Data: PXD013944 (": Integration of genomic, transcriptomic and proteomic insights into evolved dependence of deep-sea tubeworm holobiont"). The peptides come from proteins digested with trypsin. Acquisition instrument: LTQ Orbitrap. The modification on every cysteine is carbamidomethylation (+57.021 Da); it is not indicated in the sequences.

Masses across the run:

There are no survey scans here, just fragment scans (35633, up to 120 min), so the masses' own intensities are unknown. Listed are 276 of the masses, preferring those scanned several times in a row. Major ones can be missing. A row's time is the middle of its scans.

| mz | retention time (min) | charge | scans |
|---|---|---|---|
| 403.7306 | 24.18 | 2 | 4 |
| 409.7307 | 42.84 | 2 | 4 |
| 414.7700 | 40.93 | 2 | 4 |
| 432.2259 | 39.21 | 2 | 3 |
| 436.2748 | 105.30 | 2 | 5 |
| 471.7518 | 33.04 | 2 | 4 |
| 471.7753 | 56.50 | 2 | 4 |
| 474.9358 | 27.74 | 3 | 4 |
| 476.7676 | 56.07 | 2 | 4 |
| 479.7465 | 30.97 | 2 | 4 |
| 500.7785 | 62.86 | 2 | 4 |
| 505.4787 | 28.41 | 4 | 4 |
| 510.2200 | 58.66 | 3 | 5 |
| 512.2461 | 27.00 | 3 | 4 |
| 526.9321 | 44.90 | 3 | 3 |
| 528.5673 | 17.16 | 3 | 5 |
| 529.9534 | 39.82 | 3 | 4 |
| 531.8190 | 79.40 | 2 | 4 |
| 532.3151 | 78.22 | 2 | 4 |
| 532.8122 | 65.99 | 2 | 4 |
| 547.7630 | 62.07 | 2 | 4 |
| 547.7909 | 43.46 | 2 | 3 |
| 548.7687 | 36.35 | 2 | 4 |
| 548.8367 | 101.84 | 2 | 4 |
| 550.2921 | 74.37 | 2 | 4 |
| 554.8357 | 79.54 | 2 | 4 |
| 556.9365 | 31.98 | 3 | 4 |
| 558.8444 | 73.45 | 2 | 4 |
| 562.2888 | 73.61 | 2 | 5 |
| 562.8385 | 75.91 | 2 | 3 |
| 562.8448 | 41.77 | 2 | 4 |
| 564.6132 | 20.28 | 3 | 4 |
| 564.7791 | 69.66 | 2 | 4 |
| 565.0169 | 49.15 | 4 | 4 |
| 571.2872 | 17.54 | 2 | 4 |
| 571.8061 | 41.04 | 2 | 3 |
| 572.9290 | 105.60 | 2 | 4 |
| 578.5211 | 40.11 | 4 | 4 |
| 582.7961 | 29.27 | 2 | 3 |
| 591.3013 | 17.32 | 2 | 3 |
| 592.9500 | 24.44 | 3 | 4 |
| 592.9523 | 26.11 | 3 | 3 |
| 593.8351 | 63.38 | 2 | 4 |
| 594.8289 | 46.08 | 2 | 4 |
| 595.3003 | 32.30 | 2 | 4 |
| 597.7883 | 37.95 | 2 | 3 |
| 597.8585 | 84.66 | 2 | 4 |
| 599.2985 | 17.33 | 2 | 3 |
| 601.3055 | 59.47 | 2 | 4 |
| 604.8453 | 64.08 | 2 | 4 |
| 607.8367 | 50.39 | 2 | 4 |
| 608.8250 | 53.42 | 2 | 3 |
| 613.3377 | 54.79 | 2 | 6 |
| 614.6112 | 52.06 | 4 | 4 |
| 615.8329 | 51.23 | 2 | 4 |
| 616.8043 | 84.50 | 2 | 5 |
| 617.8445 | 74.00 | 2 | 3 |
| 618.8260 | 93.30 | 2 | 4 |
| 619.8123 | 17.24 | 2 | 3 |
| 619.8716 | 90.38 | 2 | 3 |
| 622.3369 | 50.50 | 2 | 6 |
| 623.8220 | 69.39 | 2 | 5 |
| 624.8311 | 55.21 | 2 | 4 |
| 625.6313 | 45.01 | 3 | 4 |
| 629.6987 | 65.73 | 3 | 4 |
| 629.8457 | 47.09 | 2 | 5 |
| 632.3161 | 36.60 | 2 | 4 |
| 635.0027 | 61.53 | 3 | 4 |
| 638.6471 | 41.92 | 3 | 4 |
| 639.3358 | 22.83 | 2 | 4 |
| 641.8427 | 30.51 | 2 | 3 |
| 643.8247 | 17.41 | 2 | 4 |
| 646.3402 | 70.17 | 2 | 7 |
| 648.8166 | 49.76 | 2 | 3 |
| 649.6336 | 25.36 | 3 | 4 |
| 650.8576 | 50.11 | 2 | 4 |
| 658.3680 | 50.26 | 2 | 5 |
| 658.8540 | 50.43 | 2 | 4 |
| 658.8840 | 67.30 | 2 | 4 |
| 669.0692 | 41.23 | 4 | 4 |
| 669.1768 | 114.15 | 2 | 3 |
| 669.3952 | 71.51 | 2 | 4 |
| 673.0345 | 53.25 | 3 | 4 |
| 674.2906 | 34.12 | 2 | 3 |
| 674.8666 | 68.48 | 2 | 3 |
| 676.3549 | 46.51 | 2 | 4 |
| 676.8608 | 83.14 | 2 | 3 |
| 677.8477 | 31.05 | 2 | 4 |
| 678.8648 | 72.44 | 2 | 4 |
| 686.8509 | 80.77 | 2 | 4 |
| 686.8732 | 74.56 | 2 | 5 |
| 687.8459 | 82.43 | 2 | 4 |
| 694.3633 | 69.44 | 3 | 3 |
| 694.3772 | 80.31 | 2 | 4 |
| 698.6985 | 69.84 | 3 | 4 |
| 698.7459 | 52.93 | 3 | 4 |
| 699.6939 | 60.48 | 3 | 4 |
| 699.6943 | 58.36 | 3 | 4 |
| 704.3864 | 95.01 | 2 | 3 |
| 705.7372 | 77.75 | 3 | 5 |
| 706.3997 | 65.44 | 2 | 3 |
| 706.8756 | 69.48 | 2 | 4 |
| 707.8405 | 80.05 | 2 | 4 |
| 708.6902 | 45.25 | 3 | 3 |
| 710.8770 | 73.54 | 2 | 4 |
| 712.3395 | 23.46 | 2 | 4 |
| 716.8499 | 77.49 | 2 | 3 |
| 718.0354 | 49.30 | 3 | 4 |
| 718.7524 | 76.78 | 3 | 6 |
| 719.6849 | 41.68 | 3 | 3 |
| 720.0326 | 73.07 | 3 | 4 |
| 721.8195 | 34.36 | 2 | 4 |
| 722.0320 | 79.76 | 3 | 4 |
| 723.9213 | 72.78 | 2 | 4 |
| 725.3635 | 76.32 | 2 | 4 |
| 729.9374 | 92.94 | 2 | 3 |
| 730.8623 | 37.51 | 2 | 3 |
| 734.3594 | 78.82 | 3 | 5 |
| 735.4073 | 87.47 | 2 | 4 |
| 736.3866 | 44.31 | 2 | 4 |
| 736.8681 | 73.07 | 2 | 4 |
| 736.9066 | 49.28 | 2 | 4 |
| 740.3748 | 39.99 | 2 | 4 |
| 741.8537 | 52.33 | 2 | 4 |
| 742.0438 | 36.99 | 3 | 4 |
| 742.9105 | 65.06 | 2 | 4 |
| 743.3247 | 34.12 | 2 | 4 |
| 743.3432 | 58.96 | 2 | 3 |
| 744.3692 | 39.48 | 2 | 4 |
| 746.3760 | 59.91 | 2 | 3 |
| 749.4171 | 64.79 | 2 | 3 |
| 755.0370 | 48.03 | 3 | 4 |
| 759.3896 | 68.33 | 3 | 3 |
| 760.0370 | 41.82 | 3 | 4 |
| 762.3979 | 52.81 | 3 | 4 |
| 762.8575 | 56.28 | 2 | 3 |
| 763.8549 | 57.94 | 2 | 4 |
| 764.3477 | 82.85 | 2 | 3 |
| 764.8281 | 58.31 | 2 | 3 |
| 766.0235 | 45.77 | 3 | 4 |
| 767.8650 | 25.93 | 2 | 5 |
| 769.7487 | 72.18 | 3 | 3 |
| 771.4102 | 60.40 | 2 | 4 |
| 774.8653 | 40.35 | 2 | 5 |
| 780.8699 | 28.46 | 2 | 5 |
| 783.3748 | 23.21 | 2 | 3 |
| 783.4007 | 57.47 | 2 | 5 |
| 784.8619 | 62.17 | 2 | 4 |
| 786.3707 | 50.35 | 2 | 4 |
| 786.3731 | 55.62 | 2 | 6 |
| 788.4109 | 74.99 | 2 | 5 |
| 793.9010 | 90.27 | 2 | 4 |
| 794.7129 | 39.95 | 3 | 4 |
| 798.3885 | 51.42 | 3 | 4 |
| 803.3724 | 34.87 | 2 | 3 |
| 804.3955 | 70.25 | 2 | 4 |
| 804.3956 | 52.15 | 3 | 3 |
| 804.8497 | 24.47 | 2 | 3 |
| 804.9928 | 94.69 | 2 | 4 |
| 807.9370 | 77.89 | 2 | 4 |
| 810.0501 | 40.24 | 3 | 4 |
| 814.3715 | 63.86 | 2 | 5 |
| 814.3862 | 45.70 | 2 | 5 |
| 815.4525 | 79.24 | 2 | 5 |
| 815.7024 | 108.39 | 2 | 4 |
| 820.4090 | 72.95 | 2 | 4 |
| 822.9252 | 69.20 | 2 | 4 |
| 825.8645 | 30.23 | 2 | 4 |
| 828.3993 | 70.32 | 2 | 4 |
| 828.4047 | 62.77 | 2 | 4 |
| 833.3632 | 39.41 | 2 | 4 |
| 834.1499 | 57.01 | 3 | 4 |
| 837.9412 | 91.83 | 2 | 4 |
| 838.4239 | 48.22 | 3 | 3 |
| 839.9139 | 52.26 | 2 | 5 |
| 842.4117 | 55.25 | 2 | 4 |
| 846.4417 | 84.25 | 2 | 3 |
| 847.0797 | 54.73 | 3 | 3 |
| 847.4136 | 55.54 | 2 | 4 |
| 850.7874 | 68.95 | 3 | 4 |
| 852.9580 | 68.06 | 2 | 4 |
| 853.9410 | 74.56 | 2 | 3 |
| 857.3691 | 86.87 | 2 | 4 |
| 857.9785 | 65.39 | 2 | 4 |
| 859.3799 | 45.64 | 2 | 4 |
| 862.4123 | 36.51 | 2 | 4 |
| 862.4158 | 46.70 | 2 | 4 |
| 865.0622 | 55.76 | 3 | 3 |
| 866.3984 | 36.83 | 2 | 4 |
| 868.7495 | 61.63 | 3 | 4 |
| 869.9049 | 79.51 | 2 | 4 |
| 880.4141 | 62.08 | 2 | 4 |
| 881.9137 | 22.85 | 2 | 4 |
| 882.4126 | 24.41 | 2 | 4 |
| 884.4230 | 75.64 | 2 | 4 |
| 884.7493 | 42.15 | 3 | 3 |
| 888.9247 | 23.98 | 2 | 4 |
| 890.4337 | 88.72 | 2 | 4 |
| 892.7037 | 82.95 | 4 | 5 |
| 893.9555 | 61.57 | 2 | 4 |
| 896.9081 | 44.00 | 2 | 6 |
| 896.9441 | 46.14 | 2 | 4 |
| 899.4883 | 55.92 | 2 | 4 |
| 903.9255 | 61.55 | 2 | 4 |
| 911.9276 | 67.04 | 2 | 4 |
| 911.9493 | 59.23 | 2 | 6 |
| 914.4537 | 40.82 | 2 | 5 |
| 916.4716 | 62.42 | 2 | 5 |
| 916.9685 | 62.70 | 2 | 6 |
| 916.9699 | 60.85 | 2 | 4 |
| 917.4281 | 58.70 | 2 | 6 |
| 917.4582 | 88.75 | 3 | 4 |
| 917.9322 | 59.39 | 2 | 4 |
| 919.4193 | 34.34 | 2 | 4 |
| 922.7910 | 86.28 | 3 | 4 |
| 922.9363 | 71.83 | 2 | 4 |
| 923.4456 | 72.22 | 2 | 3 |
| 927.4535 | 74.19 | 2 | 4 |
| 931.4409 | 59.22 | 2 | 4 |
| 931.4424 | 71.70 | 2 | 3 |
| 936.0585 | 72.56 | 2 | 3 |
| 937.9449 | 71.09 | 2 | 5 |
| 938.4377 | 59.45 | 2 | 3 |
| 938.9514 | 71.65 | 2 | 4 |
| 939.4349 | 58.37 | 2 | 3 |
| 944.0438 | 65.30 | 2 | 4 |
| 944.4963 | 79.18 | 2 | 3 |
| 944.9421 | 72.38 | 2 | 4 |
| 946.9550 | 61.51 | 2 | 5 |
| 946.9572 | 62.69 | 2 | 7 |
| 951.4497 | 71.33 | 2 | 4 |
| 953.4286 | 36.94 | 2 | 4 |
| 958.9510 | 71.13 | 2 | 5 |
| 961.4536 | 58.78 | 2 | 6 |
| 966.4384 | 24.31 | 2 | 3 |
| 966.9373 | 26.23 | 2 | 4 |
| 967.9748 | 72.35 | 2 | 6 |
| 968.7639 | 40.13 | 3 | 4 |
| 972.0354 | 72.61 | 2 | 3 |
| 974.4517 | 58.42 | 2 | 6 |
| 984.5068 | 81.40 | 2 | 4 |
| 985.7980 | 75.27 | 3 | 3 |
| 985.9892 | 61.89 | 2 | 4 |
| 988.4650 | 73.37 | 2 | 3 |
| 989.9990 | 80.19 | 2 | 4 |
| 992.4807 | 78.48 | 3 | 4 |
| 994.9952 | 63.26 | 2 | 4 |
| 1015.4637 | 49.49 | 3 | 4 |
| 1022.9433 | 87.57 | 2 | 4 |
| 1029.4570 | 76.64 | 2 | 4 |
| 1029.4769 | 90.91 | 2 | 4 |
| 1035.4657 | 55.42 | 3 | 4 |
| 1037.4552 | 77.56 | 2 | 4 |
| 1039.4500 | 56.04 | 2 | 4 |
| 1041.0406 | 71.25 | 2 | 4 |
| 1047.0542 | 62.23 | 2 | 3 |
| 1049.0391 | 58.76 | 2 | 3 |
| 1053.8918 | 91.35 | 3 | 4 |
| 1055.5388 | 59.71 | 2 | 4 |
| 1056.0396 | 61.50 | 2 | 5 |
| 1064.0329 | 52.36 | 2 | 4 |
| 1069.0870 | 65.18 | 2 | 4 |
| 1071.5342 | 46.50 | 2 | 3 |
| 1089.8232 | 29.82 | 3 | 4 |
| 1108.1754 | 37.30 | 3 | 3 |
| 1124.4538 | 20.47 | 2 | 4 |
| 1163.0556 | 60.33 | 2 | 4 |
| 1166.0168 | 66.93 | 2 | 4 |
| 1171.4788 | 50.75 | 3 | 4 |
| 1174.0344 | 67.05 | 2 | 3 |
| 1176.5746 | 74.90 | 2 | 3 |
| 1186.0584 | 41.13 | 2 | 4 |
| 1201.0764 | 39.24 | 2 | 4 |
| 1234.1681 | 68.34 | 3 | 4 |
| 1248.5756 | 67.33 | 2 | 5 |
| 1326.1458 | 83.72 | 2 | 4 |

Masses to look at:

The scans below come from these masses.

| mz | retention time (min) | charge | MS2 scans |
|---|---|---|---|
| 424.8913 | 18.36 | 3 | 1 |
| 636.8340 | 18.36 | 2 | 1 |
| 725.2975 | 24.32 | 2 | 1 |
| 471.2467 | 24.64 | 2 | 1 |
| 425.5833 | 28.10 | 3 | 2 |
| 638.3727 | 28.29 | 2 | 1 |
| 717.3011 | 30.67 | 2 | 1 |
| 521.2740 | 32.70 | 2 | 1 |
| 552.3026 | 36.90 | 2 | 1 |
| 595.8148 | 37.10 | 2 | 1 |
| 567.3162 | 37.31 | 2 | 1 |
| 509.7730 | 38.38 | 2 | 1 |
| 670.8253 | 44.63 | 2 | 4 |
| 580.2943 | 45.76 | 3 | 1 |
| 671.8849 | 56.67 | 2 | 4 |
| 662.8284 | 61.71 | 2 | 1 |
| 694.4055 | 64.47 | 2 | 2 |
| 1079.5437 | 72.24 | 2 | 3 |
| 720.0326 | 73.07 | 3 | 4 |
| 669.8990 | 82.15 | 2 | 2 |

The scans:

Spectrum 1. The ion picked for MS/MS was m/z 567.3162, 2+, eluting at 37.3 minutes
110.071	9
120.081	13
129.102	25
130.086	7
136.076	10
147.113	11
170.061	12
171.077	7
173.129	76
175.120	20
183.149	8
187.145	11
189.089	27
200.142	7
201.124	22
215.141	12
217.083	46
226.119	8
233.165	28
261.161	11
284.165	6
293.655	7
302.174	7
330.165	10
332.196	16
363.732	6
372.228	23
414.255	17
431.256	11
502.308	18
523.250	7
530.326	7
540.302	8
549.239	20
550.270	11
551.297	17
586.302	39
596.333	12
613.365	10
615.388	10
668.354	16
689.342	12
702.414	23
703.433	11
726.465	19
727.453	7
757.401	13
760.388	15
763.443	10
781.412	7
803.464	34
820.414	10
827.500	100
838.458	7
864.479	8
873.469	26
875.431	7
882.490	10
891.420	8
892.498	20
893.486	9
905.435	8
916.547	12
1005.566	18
Fragment ions: 217.083 is b2; 803.464 is y8; 189.089 is a2; 129.102 is y1-H2O; 702.414 is y7; 201.124 is y2-NH3; 502.308 is y5; 332.196 is y3; 916.547 is y9; 147.113 is y1; 431.256 is y4; 615.388 is y6; 330.165 is b3; 200.142 is y2-H2O; 130.086 is y1-NH3; 302.174 is a3
Candidates, best first:
- SELTSLAVNAK as its M+1 isotope: 99%

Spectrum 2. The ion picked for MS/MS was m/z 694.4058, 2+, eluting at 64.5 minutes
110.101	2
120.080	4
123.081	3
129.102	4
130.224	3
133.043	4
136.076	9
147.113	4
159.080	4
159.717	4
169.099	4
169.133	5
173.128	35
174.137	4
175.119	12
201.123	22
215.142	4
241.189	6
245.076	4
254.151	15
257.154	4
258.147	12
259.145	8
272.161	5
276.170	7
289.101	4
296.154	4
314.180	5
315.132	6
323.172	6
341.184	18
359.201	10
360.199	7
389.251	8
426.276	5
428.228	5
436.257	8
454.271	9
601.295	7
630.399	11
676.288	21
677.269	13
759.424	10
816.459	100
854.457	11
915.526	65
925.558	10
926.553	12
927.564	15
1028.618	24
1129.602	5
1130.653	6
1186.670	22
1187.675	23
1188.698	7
Fragment ions: 816.459 is y7; 915.526 is y8; 173.128 is a2; 1028.618 is y9; 1187.675 is y11 isotope; 1186.670 is y11; 201.123 is b2; 341.184 is b4-H2O; 254.151 is internal LGT-H2O; 258.147 is b3; 175.119 is y1; 630.399 is y5; 759.424 is y6; 454.271 is b5-H2O; 259.145 is y2-NH3; 389.251 is y3; 276.170 is y2; 315.132 is internal GEQ; 272.161 is internal LGT
Candidates, best first:
- SLGTLVGEQIITR as its M+1 isotope: 99%

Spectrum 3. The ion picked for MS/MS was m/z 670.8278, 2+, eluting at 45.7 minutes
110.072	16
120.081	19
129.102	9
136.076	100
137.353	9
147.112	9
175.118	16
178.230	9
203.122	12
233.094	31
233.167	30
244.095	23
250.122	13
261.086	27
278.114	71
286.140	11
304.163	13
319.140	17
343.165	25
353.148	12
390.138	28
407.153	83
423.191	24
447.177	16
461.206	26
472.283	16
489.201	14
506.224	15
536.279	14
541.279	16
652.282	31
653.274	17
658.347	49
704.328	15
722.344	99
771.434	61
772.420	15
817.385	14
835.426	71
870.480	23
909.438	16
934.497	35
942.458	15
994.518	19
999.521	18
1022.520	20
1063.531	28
Fragment ions: 136.076 is Imm-Y; 722.344 is y6; 407.153 is b3; 278.114 is b2; 835.426 is y7; 934.497 is y8; 1063.531 is y9; 261.086 is b2-NH3; 343.165 is internal NEV; 423.191 is y3; 244.095 is internal NE; 506.224 is b4; 704.328 is y6-H2O; 536.279 is y4; 489.201 is b4-NH3; 250.122 is a2; 129.102 is y1-H2O; 147.112 is y1
Candidates, best first:
- YNEVIGELM[+15.9949]EK: 99%

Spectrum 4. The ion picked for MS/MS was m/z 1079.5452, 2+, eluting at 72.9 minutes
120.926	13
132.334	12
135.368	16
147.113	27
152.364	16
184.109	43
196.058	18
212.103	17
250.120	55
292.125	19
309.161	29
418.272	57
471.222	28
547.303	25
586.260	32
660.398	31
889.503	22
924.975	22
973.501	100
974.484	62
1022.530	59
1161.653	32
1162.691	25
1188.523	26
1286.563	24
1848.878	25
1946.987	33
Fragment ions: 973.501 is y18^2; 418.272 is y4; 184.109 is a2; 1161.653 is y11; 586.260 is internal PPFED; 660.398 is y6; 309.161 is b3; 147.113 is y1; 547.303 is y5; 924.975 is y17^2; 292.125 is b3-NH3; 212.103 is b2
Candidates, best first:
- NPPPFEDQAATTEVLETGIK as its M+1 isotope: 90%

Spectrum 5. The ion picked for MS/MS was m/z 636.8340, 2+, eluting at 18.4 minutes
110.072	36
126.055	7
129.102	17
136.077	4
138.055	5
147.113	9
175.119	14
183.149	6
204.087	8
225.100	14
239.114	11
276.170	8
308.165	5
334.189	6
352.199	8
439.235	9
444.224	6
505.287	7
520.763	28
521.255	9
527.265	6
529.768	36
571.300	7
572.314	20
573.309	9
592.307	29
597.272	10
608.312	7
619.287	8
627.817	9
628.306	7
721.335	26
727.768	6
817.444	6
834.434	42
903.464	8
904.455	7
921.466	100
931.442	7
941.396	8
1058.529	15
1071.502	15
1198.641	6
Fragment ions: 921.466 is y9; 834.434 is y8; 110.072 is Imm-H; 529.768 is y10^2; 592.307 is y6; 520.763 is y10-H2O^2; 721.335 is y7; 1058.529 is y10; 225.100 is internal HS; 175.119 is y1; 239.114 is internal TH; 439.235 is b4; 627.817 is parent-H2O^2; 521.255 is b10^2; 352.199 is b3; 903.464 is y9-H2O; 904.455 is y9-NH3; 628.306 is parent-NH3^2; 334.189 is b3-H2O
Candidates, best first:
- LTHSLESSSVGR: 99%

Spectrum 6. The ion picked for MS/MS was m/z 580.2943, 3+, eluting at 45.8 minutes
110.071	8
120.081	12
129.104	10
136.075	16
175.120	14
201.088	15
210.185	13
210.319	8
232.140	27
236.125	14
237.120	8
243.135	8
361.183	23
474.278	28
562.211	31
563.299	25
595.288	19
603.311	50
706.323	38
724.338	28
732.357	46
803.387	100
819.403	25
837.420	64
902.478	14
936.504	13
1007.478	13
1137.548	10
Fragment ions: 803.387 is y7; 837.420 is b7; 603.311 is y5; 732.357 is y6; 706.323 is b6-H2O; 724.338 is b6; 232.140 is y2; 563.299 is y10-H2O^2; 819.403 is b7-H2O; 361.183 is y3; 201.088 is internal AE; 175.120 is y1; 243.135 is b2; 110.071 is Imm-H
Candidates, best first:
- ELEHSQLVAEELEGR: 99%

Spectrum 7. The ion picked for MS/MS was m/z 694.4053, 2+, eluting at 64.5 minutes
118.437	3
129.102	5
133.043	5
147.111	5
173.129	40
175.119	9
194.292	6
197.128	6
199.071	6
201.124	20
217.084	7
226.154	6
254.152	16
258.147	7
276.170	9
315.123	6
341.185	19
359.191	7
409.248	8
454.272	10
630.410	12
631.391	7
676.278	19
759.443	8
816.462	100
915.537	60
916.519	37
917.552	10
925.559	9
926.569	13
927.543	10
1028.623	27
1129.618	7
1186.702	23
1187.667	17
Fragment ions: 816.462 is y7; 915.537 is y8; 173.129 is a2; 1028.623 is y9; 1186.702 is y11; 201.124 is b2; 341.185 is b4-H2O; 630.410 is y5; 454.272 is b5-H2O; 175.119 is y1; 276.170 is y2; 759.443 is y6; 359.191 is b4; 258.147 is b3
Candidates, best first:
- SLGTLVGEQIITR as its M+1 isotope: 99%

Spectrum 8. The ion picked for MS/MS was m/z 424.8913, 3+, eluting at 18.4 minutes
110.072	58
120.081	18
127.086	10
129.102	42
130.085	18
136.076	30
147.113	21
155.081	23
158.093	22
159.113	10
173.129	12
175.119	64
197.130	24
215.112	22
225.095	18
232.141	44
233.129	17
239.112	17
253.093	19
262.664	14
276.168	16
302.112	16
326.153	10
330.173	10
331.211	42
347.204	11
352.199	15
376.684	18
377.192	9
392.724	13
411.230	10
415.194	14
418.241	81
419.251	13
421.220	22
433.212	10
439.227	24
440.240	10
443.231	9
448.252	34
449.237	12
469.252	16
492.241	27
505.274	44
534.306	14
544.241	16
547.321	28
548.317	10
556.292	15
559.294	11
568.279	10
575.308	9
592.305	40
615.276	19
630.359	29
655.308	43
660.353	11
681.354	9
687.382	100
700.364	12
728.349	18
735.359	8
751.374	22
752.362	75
Same neutral mass as scan 5, at another charge and at about the same time. Recurring here: scan 5's b3, b4, y1 and y6.
Fragment ions: 418.241 is y4; 175.119 is y1; 110.072 is Imm-H; 505.274 is y5; 232.141 is y2; 331.211 is y3; 592.305 is y6; 439.227 is b4; 197.130 is b2-H2O; 421.220 is b4-H2O; 158.093 is y1-NH3; 215.112 is y2-NH3; 352.199 is b3; 534.306 is b5-H2O; 681.354 is b6
Candidates, best first:
- LTHSLESSSVGR: 99%

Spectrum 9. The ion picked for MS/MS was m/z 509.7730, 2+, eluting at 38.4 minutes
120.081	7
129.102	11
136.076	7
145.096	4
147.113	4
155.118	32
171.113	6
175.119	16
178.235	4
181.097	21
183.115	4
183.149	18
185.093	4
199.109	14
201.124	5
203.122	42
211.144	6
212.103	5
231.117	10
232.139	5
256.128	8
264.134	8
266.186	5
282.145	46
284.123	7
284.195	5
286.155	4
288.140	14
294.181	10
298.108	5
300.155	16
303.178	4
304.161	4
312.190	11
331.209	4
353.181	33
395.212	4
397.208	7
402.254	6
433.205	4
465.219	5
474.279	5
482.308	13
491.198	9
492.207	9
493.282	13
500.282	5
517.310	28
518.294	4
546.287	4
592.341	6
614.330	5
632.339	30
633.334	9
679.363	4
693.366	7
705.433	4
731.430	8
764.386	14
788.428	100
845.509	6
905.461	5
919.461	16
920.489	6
Fragment ions: 788.428 is y8; 203.122 is a2; 632.339 is y6; 517.310 is y5; 919.461 is y9; 175.119 is y1; 288.140 is b3; 231.117 is b2; 614.330 is y6-H2O; 500.282 is y5-NH3; 232.139 is y2; 303.178 is y3; 286.155 is y3-NH3
Candidates, best first:
- VMGVDTLAGR: 99%

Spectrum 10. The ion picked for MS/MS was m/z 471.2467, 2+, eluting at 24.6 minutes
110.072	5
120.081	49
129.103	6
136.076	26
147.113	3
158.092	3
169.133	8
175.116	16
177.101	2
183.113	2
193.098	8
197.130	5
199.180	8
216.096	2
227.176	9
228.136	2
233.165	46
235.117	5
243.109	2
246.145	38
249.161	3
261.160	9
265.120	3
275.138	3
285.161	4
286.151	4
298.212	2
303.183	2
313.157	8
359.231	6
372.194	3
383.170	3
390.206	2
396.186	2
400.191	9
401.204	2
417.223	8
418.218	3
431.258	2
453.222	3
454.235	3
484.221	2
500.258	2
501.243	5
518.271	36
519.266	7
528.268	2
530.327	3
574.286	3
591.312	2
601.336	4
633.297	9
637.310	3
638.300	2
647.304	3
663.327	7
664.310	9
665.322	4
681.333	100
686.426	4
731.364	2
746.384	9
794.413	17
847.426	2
Fragment ions: 681.333 is y5; 120.081 is Imm-F; 233.165 is a2; 518.271 is y4; 136.076 is Imm-Y; 794.413 is y6; 175.116 is y1; 261.160 is b2; 400.191 is y3-NH3; 664.310 is y5-NH3; 417.223 is y3; 663.327 is y5-H2O; 501.243 is y4-NH3; 286.151 is y2-NH3; 158.092 is y1-NH3; 265.120 is internal YT; 216.096 is internal TN; 243.109 is internal NQ; 500.258 is y4-H2O; 303.183 is y2
Candidates, best first:
- FLYTNQR: 98%

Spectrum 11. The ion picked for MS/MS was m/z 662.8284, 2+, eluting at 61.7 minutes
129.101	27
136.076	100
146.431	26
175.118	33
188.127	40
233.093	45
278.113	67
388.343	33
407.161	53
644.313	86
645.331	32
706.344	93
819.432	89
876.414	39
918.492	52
Against scan 3, this peptide measures about 16.00 Da lighter. The peaks in common include that scan's b2 and b3. Shifted by that mass: scan 3's y6 to 706.344, y7 to 819.432, y8 to 918.492.
Fragment ions: 136.076 is Imm-Y; 706.344 is y6; 819.432 is y7; 278.113 is b2; 407.161 is b3; 918.492 is y8; 129.101 is y1-H2O
Candidates, best first:
- YNEVIGELMEK: 90%

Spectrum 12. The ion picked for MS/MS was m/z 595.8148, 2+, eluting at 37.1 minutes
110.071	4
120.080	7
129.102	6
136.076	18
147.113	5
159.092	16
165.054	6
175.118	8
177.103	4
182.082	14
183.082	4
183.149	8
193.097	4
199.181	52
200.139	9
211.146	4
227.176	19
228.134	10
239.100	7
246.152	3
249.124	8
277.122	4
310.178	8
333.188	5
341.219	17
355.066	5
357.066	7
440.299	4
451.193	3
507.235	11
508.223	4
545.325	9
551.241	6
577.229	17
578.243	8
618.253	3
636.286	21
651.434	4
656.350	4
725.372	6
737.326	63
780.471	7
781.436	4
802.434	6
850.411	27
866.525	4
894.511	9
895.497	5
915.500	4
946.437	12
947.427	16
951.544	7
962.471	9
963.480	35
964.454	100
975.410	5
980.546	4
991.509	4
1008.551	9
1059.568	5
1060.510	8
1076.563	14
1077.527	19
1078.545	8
Fragment ions: 964.454 is y8; 737.326 is y6; 199.181 is a2; 850.411 is y7; 636.286 is y5; 1077.527 is y9; 227.176 is b2; 341.219 is b3; 947.427 is y8-NH3; 946.437 is y8-H2O; 507.235 is y4; 228.134 is internal LN; 200.139 is internal LN-CO; 1060.510 is y9-NH3; 175.118 is y1
Candidates, best first:
- ILNLTECTAR: 99%

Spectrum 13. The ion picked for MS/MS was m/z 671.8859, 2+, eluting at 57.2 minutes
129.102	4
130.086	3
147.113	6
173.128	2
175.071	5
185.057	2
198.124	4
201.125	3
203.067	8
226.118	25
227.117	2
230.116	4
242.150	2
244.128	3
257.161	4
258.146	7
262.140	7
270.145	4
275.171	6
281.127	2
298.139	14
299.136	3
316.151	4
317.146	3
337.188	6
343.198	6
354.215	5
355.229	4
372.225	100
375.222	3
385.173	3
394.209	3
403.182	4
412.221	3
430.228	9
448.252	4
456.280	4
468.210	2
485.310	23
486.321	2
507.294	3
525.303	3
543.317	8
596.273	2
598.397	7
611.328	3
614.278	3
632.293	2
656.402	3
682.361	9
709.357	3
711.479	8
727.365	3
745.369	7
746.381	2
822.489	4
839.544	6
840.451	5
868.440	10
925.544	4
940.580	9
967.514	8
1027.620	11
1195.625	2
Fragment ions: 372.225 is y3; 226.118 is internal PQ; 485.310 is y4; 298.139 is b3-H2O; 1027.620 is y9; 940.580 is y8; 430.228 is internal LSTQ; 203.067 is b2; 711.479 is y6; 598.397 is y5; 745.369 is b7; 258.146 is y2-NH3; 147.113 is y1; 275.171 is y2; 343.198 is internal TQL; 839.544 is y7; 840.451 is b8-H2O; 354.215 is y3-H2O; 175.071 is a2; 316.151 is b3; 456.280 is internal TQLI; 129.102 is y1-H2O; 403.182 is b4; 198.124 is internal PQ-CO; 230.116 is internal TQ; 257.161 is y2-H2O; 299.136 is internal STQ-H2O; 385.173 is b4-H2O; 130.086 is y1-NH3; 317.146 is internal STQ; 201.125 is internal SL; 727.365 is b7-H2O; 614.278 is b6-H2O; 185.057 is b2-H2O; 632.293 is b6; 242.150 is internal QL; 173.128 is internal SL-CO
Candidates, best first:
- DSLSTQLIIPQK: 99%

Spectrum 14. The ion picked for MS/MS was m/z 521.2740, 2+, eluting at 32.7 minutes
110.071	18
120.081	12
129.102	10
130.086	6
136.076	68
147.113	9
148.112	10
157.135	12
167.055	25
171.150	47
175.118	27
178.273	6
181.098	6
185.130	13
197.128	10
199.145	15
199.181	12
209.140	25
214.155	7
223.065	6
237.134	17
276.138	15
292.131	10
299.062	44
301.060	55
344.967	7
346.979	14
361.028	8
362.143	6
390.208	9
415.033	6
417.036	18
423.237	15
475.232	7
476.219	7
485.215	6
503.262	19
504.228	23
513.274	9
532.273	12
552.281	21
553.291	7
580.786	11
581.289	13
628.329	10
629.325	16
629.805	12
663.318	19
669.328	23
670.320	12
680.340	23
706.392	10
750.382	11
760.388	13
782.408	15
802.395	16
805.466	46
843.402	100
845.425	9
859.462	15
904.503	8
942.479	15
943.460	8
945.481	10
Fragment ions: 843.402 is y6; 136.076 is Imm-Y; 171.150 is a2; 175.118 is y1; 680.340 is y5; 552.281 is y4; 663.318 is y5-NH3; 942.479 is y7; 199.145 is b2; 423.237 is y3; 120.081 is Imm-F
Candidates, best first:
- VVYQEFTR: 99%

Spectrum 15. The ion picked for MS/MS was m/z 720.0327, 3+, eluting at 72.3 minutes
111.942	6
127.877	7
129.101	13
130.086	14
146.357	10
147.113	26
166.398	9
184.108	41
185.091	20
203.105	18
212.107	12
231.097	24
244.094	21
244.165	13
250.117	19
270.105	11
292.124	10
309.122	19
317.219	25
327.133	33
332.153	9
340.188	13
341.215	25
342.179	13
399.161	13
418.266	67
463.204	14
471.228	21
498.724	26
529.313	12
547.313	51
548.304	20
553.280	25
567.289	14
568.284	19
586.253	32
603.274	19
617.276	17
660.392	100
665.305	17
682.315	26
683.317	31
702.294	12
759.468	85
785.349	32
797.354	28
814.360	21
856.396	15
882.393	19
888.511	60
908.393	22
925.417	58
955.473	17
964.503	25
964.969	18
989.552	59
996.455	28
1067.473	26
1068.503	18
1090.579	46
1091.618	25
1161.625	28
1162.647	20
Fragment ions: 660.392 is y6; 759.468 is y7; 418.266 is y4; 888.511 is y8; 989.552 is y9; 925.417 is b8; 547.313 is y5; 1090.579 is y10; 184.108 is a2; 586.253 is internal PPFED; 683.317 is b6 isotope; 996.455 is b9; 1161.625 is y11; 797.354 is b7; 1067.473 is b10; 147.113 is y1; 682.315 is b6; 317.219 is y3; 553.280 is b5; 964.503 is y18-H2O^2; 231.097 is internal TE; 908.393 is b8-NH3; 471.228 is internal PPFE; 244.094 is internal DQ; 185.091 is internal TT-H2O; 203.105 is internal TT; 964.969 is y18-NH3^2; 665.305 is b6-NH3; 130.086 is y1-NH3; 342.179 is internal PPF; 129.101 is y1-H2O; 212.107 is b2; 292.124 is b3-NH3
Candidates, best first:
- NPPPFEDQAATTEVLETGIK as its M+1 isotope: 98%

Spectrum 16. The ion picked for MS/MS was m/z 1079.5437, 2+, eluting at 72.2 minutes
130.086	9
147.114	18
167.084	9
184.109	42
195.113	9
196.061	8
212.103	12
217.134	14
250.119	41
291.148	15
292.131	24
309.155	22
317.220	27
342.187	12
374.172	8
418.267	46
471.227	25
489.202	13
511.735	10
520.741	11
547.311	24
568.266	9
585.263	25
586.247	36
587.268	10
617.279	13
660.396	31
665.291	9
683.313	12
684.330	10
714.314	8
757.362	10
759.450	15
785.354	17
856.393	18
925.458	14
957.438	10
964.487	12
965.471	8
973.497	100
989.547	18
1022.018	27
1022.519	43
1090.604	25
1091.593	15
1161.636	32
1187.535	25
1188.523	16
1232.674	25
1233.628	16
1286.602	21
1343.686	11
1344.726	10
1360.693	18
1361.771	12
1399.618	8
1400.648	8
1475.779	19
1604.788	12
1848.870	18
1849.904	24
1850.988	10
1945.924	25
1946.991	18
Fragment ions: 973.497 is y18^2; 418.267 is y4; 1022.519 is y19^2 isotope; 184.109 is a2; 1161.636 is y11; 660.396 is y6; 1022.018 is y19^2; 317.220 is y3; 1232.674 is y12; 1090.604 is y10; 471.227 is internal PPFE; 547.311 is y5; 292.131 is b3-NH3; 309.155 is b3; 1475.779 is y14; 989.547 is y9; 147.114 is y1; 291.148 is b3-H2O; 759.450 is y7; 489.202 is internal PFED; 1604.788 is y15; 964.487 is y18-H2O^2; 212.103 is b2; 1343.686 is y13-NH3; 195.113 is internal PP; 665.291 is b6-NH3; 130.086 is y1-NH3; 374.172 is internal PFE; 714.314 is internal PPFEDQ
Candidates, best first:
- NPPPFEDQAATTEVLETGIK as its M+1 isotope: 99%

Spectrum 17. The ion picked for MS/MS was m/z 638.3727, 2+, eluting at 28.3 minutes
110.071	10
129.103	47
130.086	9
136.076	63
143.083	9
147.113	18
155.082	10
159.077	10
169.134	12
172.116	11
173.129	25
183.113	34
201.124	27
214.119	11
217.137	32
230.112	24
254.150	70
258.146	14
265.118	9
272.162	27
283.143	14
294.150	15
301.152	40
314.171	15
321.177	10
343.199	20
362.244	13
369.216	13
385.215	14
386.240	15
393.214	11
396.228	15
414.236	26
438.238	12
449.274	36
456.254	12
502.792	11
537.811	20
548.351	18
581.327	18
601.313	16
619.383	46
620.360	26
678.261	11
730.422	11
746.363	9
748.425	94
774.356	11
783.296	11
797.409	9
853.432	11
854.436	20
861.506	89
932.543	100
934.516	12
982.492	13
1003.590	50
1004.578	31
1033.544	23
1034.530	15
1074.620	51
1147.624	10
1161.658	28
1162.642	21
Fragment ions: 932.543 is y9; 748.425 is y7; 861.506 is y8; 254.150 is b3-H2O; 1074.620 is y11; 1003.590 is y10; 129.103 is y1-H2O; 619.383 is y6; 301.152 is internal SAAA; 449.274 is y4; 183.113 is b2-H2O; 1161.658 is y12; 201.124 is b2; 272.162 is b3; 414.236 is b5; 173.129 is a2; 343.199 is b4; 537.811 is y11^2; 548.351 is y5; 581.327 is y12^2; 147.113 is y1; 314.171 is internal AIE; 396.228 is b5-H2O; 386.240 is a5; 258.146 is internal AVS; 362.244 is y3; 730.422 is y7-H2O; 214.119 is internal AAA; 159.077 is internal SA; 143.083 is internal AA; 130.086 is y1-NH3
Candidates, best first:
- LSAAAIEAVSSKK as its M+1 isotope: 99%

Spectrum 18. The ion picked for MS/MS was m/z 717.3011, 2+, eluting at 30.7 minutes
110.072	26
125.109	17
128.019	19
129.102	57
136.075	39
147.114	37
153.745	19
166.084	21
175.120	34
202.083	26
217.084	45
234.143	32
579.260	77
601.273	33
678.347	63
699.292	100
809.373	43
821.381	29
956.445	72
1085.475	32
Fragment ions: 579.260 is y5; 956.445 is y8; 129.102 is y1-H2O; 809.373 is y7; 147.114 is y1; 1085.475 is y9; 234.143 is y2; 202.083 is b2
Candidates, best first:
- SNM[+15.9949]EFMVSEESK: 99%

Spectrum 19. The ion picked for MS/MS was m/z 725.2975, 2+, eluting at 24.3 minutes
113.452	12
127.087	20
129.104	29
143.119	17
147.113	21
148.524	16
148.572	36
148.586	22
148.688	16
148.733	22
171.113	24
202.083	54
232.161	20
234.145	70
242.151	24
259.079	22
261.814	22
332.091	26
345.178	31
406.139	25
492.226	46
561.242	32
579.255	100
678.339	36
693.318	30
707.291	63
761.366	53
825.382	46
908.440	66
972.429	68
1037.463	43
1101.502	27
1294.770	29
Against scan 18, this peptide measures about 15.99 Da heavier. Recurring here: scan 18's b2, y1, y2 and y5. Shifted by that mass: scan 18's y8 to 972.429.
Fragment ions: 579.255 is y5; 234.145 is y2; 972.429 is y8; 908.440 is y8-CH4SO; 202.083 is b2; 761.366 is y7-CH4SO; 492.226 is y4; 678.339 is y6; 561.242 is y5-H2O; 345.178 is y3-H2O; 129.104 is y1-H2O; 332.091 is b3-NH3; 147.113 is y1
Candidates, best first:
- SNM[+15.9949]EFM[+15.9949]VSEESK: 99%

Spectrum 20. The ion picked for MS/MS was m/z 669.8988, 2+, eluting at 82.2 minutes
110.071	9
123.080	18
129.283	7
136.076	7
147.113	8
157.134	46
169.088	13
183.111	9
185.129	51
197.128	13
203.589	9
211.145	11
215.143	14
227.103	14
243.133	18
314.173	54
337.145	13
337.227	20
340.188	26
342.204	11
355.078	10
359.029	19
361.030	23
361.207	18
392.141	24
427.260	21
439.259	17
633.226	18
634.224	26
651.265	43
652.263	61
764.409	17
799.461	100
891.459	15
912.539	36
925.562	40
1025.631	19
Fragment ions: 799.461 is y7; 314.173 is b3; 185.129 is b2; 157.134 is a2; 912.539 is y8; 340.188 is internal LPE; 427.260 is b4; 1025.631 is y9; 243.133 is internal LE; 361.207 is y3; 439.259 is internal PELV; 227.103 is internal PE; 342.204 is internal ELV; 211.145 is internal LP; 147.113 is y1
Candidates, best first:
- ALELLPELVVDK: 90%

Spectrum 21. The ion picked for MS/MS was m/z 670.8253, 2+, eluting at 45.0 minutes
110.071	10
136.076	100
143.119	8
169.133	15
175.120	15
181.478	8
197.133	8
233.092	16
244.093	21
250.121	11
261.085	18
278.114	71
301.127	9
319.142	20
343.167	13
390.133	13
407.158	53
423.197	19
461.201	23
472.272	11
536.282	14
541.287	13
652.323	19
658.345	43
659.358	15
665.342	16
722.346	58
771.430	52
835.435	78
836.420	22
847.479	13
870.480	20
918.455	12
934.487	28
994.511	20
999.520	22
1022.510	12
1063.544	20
The same precursor as scan 3. Recurring here: scan 3's b2, b3, y3, y4, y6, y7, y8 and y9.
Fragment ions: 136.076 is Imm-Y; 835.435 is y7; 278.114 is b2; 722.346 is y6; 407.158 is b3; 771.430 is y7-CH4SO; 658.345 is y6-CH4SO; 934.487 is y8; 244.093 is internal NE; 1063.544 is y9; 423.197 is y3; 261.085 is b2-NH3; 536.282 is y4; 390.133 is b3-NH3; 343.167 is internal NEV; 918.455 is b8; 250.121 is a2
Candidates, best first:
- YNEVIGELM[+15.9949]EK: 99%

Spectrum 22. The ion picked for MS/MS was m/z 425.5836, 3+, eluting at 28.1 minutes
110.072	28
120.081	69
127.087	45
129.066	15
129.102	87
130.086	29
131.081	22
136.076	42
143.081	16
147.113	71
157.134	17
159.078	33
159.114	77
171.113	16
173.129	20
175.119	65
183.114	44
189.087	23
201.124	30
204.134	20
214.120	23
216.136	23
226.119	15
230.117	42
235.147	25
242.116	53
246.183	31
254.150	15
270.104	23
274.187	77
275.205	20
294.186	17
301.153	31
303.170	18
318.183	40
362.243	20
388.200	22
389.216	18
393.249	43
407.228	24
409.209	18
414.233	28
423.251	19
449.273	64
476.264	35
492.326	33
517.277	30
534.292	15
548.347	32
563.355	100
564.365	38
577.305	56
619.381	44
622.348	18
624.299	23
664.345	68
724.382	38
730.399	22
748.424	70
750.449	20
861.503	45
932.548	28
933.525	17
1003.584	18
Fragment ions: 129.102 is y1-H2O; 147.113 is y1; 748.424 is y7; 449.273 is y4; 861.503 is y8; 619.381 is y6; 183.114 is b2-H2O; 548.347 is y5; 301.153 is internal SAAA; 201.124 is b2; 130.086 is y1-NH3; 932.548 is y9; 414.233 is b5; 214.120 is internal AAA; 216.136 is y4-H2O^2; 730.399 is y7-H2O; 173.129 is a2; 275.205 is y2; 362.243 is y3; 303.170 is internal SSK; 1003.584 is y10; 254.150 is b3-H2O
Candidates, best first:
- LSAAAIEAVSSKK: 99%

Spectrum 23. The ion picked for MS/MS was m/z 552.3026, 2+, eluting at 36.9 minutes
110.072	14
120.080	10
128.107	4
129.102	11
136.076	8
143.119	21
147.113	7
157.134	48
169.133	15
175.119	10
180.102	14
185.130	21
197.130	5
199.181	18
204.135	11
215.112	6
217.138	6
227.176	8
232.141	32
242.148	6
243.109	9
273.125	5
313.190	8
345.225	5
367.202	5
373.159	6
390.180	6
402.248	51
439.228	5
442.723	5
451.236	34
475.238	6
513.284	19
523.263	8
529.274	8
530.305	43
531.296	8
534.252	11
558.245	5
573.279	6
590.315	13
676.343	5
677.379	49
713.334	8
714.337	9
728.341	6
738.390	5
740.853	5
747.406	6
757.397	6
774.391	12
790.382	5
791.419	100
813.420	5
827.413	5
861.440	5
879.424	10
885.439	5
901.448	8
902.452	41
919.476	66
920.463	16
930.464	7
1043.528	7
Fragment ions: 791.419 is y7; 919.476 is y8; 402.248 is y4; 677.379 is y6; 157.134 is a2; 530.305 is y5; 902.452 is y8-NH3; 232.141 is y2; 185.130 is b2; 513.284 is y5-NH3; 774.391 is y7-NH3; 120.080 is Imm-F; 175.119 is y1; 243.109 is internal QN; 313.190 is b3; 390.180 is internal QNF; 215.112 is y2-NH3; 345.225 is y3
Candidates, best first:
- ALQNFQGIGR: 99%

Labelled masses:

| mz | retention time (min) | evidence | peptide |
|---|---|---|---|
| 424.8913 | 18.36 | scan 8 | LTHSLESSSVGR |
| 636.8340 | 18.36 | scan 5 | LTHSLESSSVGR |
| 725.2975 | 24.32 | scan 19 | SNM[+15.9949]EFM[+15.9949]VSEESK |
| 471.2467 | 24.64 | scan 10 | FLYTNQR |
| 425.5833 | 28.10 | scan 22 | LSAAAIEAVSSKK |
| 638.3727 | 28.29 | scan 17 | LSAAAIEAVSSKK as its M+1 isotope |
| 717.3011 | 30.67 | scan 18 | SNM[+15.9949]EFMVSEESK |
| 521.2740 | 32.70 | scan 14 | VVYQEFTR |
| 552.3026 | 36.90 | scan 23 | ALQNFQGIGR |
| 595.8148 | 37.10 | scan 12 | ILNLTECTAR |
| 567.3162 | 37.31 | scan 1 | SELTSLAVNAK as its M+1 isotope |
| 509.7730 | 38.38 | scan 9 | VMGVDTLAGR |
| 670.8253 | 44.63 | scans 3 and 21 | YNEVIGELM[+15.9949]EK |
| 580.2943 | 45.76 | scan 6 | ELEHSQLVAEELEGR |
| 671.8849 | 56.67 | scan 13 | DSLSTQLIIPQK |
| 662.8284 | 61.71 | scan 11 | YNEVIGELMEK |
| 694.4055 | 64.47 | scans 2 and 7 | SLGTLVGEQIITR as its M+1 isotope |
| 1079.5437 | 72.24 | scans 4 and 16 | NPPPFEDQAATTEVLETGIK as its M+1 isotope |
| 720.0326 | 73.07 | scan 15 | NPPPFEDQAATTEVLETGIK as its M+1 isotope |
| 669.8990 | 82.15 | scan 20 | ALELLPELVVDK |